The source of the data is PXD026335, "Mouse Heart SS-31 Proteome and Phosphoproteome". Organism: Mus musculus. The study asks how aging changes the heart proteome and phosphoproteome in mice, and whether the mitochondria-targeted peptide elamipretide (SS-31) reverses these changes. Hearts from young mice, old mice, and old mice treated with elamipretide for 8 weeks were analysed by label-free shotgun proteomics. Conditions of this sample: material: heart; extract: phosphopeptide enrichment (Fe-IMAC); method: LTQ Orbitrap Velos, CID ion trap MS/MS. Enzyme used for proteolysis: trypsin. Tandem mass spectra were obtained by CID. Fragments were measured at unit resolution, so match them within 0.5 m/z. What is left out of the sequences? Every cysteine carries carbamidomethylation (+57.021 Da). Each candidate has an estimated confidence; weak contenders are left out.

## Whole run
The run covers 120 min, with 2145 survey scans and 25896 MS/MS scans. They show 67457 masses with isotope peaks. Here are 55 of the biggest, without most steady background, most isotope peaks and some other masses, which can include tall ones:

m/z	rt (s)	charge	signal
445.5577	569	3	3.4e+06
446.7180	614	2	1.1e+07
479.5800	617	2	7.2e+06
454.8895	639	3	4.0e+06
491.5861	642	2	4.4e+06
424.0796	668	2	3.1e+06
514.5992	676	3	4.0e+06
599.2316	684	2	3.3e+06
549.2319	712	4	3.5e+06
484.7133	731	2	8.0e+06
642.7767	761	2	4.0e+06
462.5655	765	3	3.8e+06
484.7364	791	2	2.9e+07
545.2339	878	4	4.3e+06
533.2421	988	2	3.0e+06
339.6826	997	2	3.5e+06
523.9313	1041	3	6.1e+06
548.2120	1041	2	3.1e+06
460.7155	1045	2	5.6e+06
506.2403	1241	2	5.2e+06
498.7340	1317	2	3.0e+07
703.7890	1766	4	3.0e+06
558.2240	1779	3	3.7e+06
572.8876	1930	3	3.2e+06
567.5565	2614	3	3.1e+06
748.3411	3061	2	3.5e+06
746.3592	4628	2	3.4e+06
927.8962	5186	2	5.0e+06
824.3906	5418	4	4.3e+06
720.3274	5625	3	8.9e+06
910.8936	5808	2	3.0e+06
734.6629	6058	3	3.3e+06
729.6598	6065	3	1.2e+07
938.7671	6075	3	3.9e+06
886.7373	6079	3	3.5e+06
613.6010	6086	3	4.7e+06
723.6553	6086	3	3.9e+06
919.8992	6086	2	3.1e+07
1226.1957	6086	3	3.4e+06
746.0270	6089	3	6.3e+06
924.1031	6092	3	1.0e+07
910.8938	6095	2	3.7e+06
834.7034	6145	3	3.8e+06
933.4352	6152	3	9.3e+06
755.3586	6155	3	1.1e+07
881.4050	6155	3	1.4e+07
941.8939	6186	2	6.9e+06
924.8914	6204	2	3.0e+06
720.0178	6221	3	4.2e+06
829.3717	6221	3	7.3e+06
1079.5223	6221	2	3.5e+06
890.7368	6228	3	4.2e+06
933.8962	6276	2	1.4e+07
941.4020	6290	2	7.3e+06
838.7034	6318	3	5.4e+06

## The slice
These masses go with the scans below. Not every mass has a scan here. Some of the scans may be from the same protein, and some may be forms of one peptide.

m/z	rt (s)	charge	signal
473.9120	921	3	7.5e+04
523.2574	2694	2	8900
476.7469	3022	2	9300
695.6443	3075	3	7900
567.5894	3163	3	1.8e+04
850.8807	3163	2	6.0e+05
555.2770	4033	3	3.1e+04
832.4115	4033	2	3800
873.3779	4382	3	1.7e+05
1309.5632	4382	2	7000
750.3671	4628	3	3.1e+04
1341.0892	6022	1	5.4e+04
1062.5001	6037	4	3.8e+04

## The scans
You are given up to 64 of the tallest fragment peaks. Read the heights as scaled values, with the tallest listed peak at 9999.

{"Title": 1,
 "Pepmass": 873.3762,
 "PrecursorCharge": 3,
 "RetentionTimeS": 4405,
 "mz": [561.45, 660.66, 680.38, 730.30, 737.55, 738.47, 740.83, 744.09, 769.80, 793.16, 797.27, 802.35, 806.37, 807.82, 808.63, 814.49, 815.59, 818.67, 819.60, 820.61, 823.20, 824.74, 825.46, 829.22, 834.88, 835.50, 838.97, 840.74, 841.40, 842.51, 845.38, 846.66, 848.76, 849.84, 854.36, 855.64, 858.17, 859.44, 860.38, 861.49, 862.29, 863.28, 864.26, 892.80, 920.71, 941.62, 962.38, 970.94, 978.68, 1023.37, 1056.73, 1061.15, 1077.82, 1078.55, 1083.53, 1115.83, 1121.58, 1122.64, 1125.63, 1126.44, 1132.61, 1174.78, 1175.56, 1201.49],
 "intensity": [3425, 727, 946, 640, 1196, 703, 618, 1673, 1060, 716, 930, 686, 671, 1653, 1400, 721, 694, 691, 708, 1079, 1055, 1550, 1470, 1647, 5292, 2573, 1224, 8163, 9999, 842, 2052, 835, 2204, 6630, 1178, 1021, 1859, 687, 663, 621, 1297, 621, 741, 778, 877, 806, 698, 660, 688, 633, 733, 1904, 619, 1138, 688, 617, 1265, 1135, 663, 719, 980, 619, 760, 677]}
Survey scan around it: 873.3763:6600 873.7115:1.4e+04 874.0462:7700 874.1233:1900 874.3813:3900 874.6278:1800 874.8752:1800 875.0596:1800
Peak assignments: {"parent-H3PO4^3": 840.74, "y10^2": 561.45, "y18^2": 1061.15, "y13^2": 744.09, "y10": 1121.58, "y6": 737.55, "y10 iso1": 1122.64, "y20^3": 769.80, "b10": 1132.61, "y5": 680.38, "b17^2": 941.62, "y6 iso1": 738.47, "y19^2": 1125.63}
ID: (-17.03)-QSLGES(+79.97)PRTLS(+79.97)PTPSAEGYQDVR
Conf.: long shot, 35%
Other contenders: (-17.03)-QSLGES(+79.97)PRTLSPTPS(+79.97)AEGYQDVR [long shot, 10%]; (-17.03)-QSLGES(+79.97)PRTLSPT(+79.97)PSAEGYQDVR [long shot, 10%]; (-17.03)-QSLGESPRTLS(+79.97)PT(+79.97)PSAEGYQDVR [long shot, 5%]
The site of the modification is ambiguous.
From: Actin-binding LIM protein 1 (Ablim1, Q8K4G5), if the peptide is right

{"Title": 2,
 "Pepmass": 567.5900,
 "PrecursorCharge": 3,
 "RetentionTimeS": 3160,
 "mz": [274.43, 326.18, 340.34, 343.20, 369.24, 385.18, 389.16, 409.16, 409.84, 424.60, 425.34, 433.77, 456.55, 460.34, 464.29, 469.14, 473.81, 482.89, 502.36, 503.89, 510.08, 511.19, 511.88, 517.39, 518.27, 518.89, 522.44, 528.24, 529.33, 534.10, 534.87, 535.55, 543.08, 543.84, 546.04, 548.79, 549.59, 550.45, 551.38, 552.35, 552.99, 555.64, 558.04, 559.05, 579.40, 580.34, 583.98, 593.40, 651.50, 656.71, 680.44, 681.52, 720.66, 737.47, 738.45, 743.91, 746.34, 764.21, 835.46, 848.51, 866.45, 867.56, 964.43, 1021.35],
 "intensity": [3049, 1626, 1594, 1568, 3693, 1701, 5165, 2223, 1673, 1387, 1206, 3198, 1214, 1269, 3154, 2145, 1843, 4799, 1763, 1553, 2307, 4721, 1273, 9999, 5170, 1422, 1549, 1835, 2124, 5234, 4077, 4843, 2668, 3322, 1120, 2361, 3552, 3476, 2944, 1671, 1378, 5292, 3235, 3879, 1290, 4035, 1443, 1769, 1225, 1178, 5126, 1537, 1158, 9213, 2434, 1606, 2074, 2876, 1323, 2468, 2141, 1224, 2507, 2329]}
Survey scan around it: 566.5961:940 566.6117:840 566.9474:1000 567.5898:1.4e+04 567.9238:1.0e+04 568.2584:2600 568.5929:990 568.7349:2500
Peak assignments: {"y4": 517.39, "y6": 737.47, "y3": 389.16, "y5": 680.44, "b9^2": 482.89, "b10^2": 511.19, "b5": 580.34, "b8-H3PO4^2 or y6^2": 369.24, "b11-H3PO4^2": 543.84, "y7^2 or b9-H3PO4^2": 433.77, "y2": 274.43, "b14^2": 764.21, "b9": 964.43, "y7-H2O": 848.51, "y6 iso1": 738.45, "y7": 866.45, "b9-H2O^2": 473.81, "b10-H2O^2": 502.36, "y13^2": 743.91, "y5 iso1": 681.52, "b11-H2O^2": 583.98, "b8": 835.46, "b6-H3PO4": 579.40, "y7 iso1": 867.56}
ID: TLS(+79.97)PTPSAEGYQDVR
Conf.: toss-up, 55%
Other contenders: TLSPT(+79.97)PSAEGYQDVR [long shot, 25%]; TLSPTPS(+79.97)AEGYQDVR [long shot, 15%]
The site of the modification is ambiguous.
From: Actin-binding LIM protein 1 (Ablim1, Q8K4G5)

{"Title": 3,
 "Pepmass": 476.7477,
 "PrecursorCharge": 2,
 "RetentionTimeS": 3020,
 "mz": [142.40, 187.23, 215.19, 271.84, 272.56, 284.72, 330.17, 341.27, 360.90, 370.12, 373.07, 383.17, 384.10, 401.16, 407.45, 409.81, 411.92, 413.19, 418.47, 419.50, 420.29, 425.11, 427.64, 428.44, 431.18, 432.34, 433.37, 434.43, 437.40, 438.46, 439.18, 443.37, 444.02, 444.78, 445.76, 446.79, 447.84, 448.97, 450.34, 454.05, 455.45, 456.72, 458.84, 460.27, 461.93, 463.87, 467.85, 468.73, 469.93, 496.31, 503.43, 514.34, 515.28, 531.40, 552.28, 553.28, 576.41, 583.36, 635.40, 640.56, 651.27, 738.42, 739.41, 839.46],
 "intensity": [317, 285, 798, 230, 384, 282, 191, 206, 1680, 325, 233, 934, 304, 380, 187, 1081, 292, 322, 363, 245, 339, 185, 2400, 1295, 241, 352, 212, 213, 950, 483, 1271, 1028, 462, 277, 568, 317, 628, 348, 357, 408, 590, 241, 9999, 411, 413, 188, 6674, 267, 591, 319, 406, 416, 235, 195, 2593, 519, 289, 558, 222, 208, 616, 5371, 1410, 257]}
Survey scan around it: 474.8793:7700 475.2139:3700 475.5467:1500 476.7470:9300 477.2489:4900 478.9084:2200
Peak assignments: {"parent-H2O^2": 467.85, "y6": 738.42, "y4": 552.28, "parent-H3PO4^2": 427.64, "y6-H2O^2": 360.90, "y6 iso1": 739.41, "y3": 439.18, "b4-H2O": 383.17, "b2": 215.19, "y5": 651.27, "b6-H3PO4": 583.36, "b5": 514.34, "b4": 401.16, "b5-H2O": 496.31, "b4-H2O iso1": 384.10, "a2": 187.23, "y7": 839.46, "y3-H3PO4": 341.27}
ID: LTSVLS(+79.97)PR
Conf.: near certain, 99%
Other contenders: none in contention
From: Rho guanine nucleotide exchange factor 17 (Arhgef17, Q80U35)

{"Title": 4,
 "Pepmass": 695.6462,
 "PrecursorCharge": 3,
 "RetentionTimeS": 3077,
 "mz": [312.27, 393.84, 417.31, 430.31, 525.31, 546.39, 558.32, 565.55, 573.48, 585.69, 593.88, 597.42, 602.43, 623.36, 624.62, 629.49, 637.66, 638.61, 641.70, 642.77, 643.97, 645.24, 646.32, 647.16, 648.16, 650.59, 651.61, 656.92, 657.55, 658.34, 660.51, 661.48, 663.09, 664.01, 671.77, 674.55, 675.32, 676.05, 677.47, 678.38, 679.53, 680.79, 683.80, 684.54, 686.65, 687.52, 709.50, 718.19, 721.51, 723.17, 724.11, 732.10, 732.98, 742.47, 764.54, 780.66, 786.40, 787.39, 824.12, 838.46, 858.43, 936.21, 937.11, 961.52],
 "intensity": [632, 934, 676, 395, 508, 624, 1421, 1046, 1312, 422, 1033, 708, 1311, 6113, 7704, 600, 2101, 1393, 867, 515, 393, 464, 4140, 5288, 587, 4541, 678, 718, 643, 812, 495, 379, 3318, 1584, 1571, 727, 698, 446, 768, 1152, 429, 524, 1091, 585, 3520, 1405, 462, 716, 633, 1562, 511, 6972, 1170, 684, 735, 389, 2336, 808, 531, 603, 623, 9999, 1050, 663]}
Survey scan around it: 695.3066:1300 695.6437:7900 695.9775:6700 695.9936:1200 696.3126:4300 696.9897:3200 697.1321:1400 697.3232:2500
Peak assignments: {"b14^2": 732.10, "y5": 623.36, "b13^2": 650.59, "parent-H3PO4^3": 663.09, "y6": 786.40, "b14-H2O^2": 723.17, "b6": 558.32, "y11-H3PO4^2": 602.43, "b11^2": 565.55, "b12^2": 593.88, "y6^2": 393.84, "y6 iso1": 787.39, "y13^2": 764.54, "b16^2": 824.12, "y5-H3PO4": 525.31, "b15^2": 780.66}
ID: KGESGVPEEDTGLYPSS(+79.97)PR
Conf.: likely, 65%
Other contenders: KGESGVPEEDTGLYPS(+79.97)SPR [long shot, 25%]
The site of the modification is ambiguous.
From: LysM and putative peptidoglycan-binding domain-containing protein 1 (Lysmd1, Q9D0E3)

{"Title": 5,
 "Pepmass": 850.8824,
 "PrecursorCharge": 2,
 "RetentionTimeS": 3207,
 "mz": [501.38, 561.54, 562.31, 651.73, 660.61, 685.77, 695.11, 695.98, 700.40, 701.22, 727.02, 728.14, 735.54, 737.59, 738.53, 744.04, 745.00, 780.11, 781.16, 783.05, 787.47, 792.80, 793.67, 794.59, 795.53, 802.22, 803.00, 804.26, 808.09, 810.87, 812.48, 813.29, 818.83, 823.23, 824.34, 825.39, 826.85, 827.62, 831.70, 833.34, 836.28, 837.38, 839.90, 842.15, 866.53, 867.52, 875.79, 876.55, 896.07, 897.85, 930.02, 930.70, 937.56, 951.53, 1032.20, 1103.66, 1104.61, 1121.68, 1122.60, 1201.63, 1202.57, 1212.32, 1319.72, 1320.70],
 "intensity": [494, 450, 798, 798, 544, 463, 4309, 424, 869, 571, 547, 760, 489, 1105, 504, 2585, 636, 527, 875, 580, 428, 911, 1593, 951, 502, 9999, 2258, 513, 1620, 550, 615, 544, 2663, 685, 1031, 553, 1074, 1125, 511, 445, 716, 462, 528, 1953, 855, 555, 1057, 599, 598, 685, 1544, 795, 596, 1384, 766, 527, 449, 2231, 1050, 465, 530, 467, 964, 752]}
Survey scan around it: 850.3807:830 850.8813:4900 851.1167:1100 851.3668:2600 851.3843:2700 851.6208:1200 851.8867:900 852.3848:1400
Peak assignments: {"parent-H3PO4^2": 802.22, "y13-H3PO4^2": 695.11, "y13^2": 744.04, "y10": 1121.68, "parent-H2O^2": 842.15, "y6 or b8-H3PO4": 737.59, "y10 iso1": 1122.60, "y12": 1319.72, "y7 or b9-H3PO4": 866.53, "b5-H2O": 562.31, "y12 iso1": 1320.70, "y8": 937.56, "y10-H2O": 1103.66}
ID: TLS(+79.97)PTPSAEGYQDVR
Conf.: toss-up, 50%
Other contenders: TLSPT(+79.97)PSAEGYQDVR [long shot, 30%]
The site of the modification is ambiguous.
From: Actin-binding LIM protein 1 (Ablim1, Q8K4G5)

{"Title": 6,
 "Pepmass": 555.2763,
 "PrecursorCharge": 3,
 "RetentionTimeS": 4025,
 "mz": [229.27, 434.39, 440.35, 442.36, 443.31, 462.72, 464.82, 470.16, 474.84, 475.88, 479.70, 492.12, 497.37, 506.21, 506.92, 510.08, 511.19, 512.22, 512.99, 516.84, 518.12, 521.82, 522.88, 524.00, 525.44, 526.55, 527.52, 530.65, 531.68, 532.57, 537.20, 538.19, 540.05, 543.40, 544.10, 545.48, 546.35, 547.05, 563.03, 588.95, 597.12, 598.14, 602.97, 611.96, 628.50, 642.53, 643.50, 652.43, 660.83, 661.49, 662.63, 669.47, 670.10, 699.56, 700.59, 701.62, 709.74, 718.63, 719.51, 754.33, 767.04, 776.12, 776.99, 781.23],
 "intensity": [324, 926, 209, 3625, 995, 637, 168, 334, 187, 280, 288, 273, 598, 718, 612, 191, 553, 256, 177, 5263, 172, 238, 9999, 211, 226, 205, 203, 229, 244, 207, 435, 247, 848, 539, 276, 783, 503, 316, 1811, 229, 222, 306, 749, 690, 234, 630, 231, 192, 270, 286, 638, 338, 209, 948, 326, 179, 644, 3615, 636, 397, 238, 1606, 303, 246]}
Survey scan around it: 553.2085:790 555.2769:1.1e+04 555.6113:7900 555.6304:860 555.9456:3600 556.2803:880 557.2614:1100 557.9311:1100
Peak assignments: {"parent-H3PO4^3": 522.88, "y4": 442.36, "y13^2": 718.63, "b11-H3PO4^2": 563.03, "y14^2": 776.12, "y4 iso1": 443.31, "y7 or b6": 699.56, "y6": 642.53, "b2": 229.27, "b5": 628.50, "y6 iso1": 643.50}
ID: LDDQRAS(+79.97)VGSLPGLR
Conf.: very likely, 95%
Other contenders: none in contention
From: G-protein-signaling modulator 1 (Gpsm1, Q6IR34)

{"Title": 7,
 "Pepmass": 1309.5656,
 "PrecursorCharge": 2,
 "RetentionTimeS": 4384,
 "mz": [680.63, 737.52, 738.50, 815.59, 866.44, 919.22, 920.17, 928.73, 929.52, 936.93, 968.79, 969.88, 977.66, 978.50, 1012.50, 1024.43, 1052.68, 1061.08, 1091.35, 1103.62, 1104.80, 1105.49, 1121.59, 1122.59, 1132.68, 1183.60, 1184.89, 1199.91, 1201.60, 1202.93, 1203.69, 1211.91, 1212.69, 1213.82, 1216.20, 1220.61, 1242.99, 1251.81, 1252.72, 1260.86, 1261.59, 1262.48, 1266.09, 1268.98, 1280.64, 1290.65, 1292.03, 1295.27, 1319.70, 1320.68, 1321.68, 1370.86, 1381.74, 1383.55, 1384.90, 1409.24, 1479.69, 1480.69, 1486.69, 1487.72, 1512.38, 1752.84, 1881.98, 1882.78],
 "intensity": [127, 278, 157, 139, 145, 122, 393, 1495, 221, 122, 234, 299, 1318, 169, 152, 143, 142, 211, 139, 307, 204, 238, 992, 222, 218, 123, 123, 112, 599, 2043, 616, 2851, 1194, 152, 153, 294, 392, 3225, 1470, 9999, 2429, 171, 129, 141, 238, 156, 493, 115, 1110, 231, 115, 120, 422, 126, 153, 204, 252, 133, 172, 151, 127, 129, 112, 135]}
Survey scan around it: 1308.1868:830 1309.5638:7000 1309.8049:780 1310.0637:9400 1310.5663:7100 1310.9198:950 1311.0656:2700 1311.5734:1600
Peak assignments: {"parent-H3PO4^2": 1260.86, "y17-H3PO4^2": 928.73, "y17^2": 977.66, "y12": 1319.70, "y10": 1121.59, "b11-H3PO4": 1201.60, "y16-H2O^2": 920.17, "y10-H2O": 1103.62, "y6": 737.52, "b13-H2O": 1479.69, "y12 iso1": 1320.68, "y10 iso1": 1122.59, "b10": 1132.68, "y18^2": 1061.08, "y10-H2O iso1": 1104.80, "y6 iso1": 738.50}
ID: (-17.03)-QSLGES(+79.97)PRTLS(+79.97)PTPSAEGYQDVR
Conf.: toss-up, 60%
Other contenders: (-17.03)-QSLGESPRT(+79.97)LS(+79.97)PTPSAEGYQDVR [long shot, 5%]; (-17.03)-QSLGESPRTLSPT(+79.97)PS(+79.97)AEGYQDVR [long shot, 5%]
The site of the modification is ambiguous.
From: Actin-binding LIM protein 1 (Ablim1, Q8K4G5), if the peptide is right

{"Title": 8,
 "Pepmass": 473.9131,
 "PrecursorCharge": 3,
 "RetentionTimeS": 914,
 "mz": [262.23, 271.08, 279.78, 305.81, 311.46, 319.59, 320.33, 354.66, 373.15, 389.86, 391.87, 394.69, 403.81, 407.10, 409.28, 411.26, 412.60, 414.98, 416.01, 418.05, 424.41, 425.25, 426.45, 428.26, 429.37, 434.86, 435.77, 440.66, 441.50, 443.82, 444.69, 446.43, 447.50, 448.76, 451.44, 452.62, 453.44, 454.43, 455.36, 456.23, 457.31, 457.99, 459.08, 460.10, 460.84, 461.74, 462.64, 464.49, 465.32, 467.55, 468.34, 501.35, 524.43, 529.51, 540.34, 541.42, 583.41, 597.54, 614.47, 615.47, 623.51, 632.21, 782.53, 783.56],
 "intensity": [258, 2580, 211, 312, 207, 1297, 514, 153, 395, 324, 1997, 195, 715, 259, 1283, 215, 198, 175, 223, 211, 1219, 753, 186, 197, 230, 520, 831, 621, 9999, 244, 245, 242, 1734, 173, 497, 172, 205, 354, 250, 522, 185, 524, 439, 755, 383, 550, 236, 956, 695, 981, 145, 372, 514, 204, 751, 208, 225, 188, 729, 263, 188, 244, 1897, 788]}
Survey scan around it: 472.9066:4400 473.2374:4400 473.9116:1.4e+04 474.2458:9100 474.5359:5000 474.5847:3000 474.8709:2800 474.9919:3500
Peak assignments: {"parent-H3PO4^3": 441.50, "b5-H3PO4^2": 271.08, "y7^2": 391.87, "y7": 782.53, "b5^2 or b6-H3PO4^2": 319.59, "y7 iso1": 783.56, "b5-H3PO4": 540.34, "y3": 373.15, "y4": 501.35, "b8-H3PO4^2": 411.26, "b5-H3PO4 iso1": 541.42}
ID: RTGRS(+79.97)PALQPTR
Conf.: very likely, 95%
Other contenders: none in contention
From: a variant or close relative of Actin-binding LIM protein 1 (Ablim1, Q8K4G5)

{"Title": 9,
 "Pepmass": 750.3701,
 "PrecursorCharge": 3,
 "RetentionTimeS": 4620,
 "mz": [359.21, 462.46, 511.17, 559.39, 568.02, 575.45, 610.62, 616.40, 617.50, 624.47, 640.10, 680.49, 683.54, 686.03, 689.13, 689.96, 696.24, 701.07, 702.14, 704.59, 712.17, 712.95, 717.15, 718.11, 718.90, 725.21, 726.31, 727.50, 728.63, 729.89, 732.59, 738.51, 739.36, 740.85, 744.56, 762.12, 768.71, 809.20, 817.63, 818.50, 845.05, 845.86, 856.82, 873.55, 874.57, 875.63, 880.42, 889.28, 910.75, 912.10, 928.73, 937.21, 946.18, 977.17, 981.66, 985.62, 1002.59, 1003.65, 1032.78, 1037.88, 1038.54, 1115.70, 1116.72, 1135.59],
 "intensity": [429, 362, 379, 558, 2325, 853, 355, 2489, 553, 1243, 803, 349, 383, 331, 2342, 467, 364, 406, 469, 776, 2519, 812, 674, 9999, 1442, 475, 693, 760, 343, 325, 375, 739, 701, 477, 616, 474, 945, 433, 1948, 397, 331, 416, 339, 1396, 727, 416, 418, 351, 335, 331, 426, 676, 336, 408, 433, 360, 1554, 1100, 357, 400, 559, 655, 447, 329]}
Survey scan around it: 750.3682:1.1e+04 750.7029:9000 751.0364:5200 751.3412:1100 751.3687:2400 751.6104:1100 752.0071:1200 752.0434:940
Peak assignments: {"parent-H3PO4^3": 718.11, "y6": 616.40, "b12^2": 689.13, "b10^2": 568.02, "b14^2": 817.63, "y9": 1002.59, "y8": 873.55, "b11^2": 624.47, "y9 iso1": 1003.65, "b14-H3PO4^2": 768.71, "b11-H3PO4^2": 575.45, "b12-H3PO4^2": 640.10, "b13-H3PO4^2": 704.59, "y8 iso1": 874.57, "y10": 1115.70, "y5": 559.39, "y6 iso1": 617.50, "y10 iso1": 1116.72, "b18^2": 981.66, "y3": 359.21, "y17^2": 977.17, "b9-H3PO4^2": 462.46}
ID: PAQS(+79.97)ASRENLLEEQGSIALR
Conf.: likely, 65%
Other contenders: PAQSAS(+79.97)RENLLEEQGSIALR [long shot, 30%]
The site of the modification is ambiguous.
From: Spectrin alpha chain, non-erythrocytic 1 (Sptan1, P16546)

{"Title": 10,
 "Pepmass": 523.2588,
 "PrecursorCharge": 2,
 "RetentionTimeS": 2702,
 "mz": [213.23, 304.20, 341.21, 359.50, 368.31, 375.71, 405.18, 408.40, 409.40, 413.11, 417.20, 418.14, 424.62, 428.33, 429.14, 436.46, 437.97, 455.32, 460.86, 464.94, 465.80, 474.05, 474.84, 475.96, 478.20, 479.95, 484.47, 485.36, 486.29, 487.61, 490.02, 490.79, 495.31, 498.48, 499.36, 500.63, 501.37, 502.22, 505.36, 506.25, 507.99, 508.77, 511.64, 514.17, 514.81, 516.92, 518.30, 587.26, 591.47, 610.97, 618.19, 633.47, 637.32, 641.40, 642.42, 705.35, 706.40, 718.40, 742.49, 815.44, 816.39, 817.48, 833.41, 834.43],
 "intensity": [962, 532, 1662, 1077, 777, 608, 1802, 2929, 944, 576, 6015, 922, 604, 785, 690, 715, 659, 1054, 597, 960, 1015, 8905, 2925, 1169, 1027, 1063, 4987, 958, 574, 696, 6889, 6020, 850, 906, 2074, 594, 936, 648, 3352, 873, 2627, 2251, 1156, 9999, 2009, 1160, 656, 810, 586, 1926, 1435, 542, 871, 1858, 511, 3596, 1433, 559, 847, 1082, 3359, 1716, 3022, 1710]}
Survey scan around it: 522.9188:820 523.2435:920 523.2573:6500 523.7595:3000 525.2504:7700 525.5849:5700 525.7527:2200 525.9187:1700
Peak assignments: {"parent-H2O^2": 514.17, "y6^2": 417.20, "y5": 705.35, "y6": 833.41, "y6 iso1": 834.43, "b3": 341.21, "y4": 618.19, "y5 iso1": 706.40, "y3": 455.32, "b2": 213.23, "b4": 428.33, "y6-H3PO4^2": 368.31, "b5": 591.47, "y5-H3PO4^2": 304.20}
ID: VIQSYS(+79.97)IR
Conf.: likely, 70%
Other contenders: none in contention
From: Alpha-actinin-2 (Actn2, Q9JI91), if the peptide is right

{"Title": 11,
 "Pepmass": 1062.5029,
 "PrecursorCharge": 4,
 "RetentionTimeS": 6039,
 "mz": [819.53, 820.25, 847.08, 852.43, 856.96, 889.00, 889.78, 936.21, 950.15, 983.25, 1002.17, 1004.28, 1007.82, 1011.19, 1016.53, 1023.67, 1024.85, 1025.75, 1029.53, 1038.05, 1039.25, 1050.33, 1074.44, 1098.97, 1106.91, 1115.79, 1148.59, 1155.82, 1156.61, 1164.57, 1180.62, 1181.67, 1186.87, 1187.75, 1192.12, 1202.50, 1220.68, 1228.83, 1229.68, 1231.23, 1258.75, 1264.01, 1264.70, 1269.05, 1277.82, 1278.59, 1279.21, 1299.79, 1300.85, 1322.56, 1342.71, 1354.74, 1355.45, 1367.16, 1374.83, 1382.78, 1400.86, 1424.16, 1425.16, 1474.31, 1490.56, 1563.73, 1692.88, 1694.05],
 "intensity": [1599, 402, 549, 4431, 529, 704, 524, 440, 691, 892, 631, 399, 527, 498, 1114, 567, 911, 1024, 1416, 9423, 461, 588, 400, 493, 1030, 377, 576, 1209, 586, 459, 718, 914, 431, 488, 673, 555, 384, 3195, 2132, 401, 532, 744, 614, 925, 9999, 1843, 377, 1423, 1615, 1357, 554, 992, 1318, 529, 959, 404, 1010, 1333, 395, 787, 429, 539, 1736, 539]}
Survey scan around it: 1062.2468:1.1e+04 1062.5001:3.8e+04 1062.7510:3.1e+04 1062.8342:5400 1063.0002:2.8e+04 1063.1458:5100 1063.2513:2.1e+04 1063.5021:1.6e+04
Peak assignments: {"y21^2": 1277.82, "parent-H3PO4^4": 1038.05, "y21^3": 852.43, "y21-H3PO4^2 or y20^2": 1228.83, "b14": 1692.88, "b11": 1299.79, "y19^2": 1155.82, "y19-H3PO4^2": 1106.91, "b12": 1400.86, "y33^3": 1354.74, "y23-H3PO4^2": 1374.83, "y29^3": 1181.67, "y24^3": 983.25, "y24^2": 1474.31, "y17^2": 1023.67, "b14 iso1": 1694.05, "b13": 1563.73, "b10": 1186.87, "b12-H2O": 1382.78}
ID: AIYDIERPDLITYEPFYTSGYEDKQERQSLGES(+79.97)PR with an M+1 precursor
Conf.: toss-up, 60%
Other contenders: AIYDIERPDLITYEPFYTSGYEDKQERQS(+79.97)LGESPR with an M+1 precursor [long shot, 10%]; AIYDIERPDLITYEPFYTS(+79.97)GYEDKQERQSLGESPR with an M+1 precursor [long shot, 10%]; AIYDIERPDLITYEPFYT(+79.97)SGYEDKQERQSLGESPR with an M+1 precursor [long shot, 5%]
The site of the modification is ambiguous.
From: Actin-binding LIM protein 1 (Ablim1, Q8K4G5)

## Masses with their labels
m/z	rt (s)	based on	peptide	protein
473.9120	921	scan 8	RTGRS(+79.97)PALQPTR	a variant or close relative of Ablim1
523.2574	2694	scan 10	VIQSYS(+79.97)IR (uncertain)	Actn2, if the peptide is right
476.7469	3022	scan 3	LTSVLS(+79.97)PR	Arhgef17
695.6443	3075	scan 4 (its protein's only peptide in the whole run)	KGESGVPEEDTGLYPSS(+79.97)PR (site uncertain)	Lysmd1 (rests on one peptide)
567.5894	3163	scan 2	TLS(+79.97)PTPSAEGYQDVR (site uncertain)	Ablim1
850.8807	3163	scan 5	TLS(+79.97)PTPSAEGYQDVR (site uncertain)	Ablim1
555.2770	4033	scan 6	LDDQRAS(+79.97)VGSLPGLR	Gpsm1
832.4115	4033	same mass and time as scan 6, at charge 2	LDDQRAS(+79.97)VGSLPGLR	Gpsm1
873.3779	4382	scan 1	(-17.03)-QSLGES(+79.97)PRTLS(+79.97)PTPSAEGYQDVR (only a guess)	Ablim1, if the peptide is right
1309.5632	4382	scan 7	(-17.03)-QSLGES(+79.97)PRTLS(+79.97)PTPSAEGYQDVR (uncertain)	Ablim1, if the peptide is right
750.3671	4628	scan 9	PAQS(+79.97)ASRENLLEEQGSIALR (site uncertain)	Sptan1
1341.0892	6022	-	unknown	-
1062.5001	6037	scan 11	AIYDIERPDLITYEPFYTSGYEDKQERQSLGES(+79.97)PR with an M+1 precursor (site uncertain)	Ablim1

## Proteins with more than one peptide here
- Scans 2, 5, 8 and 11: 3 peptides of Actin-binding LIM protein 1 (Ablim1, Q8K4G5) or of its close relatives. Scans 1 and 7 may belong here too.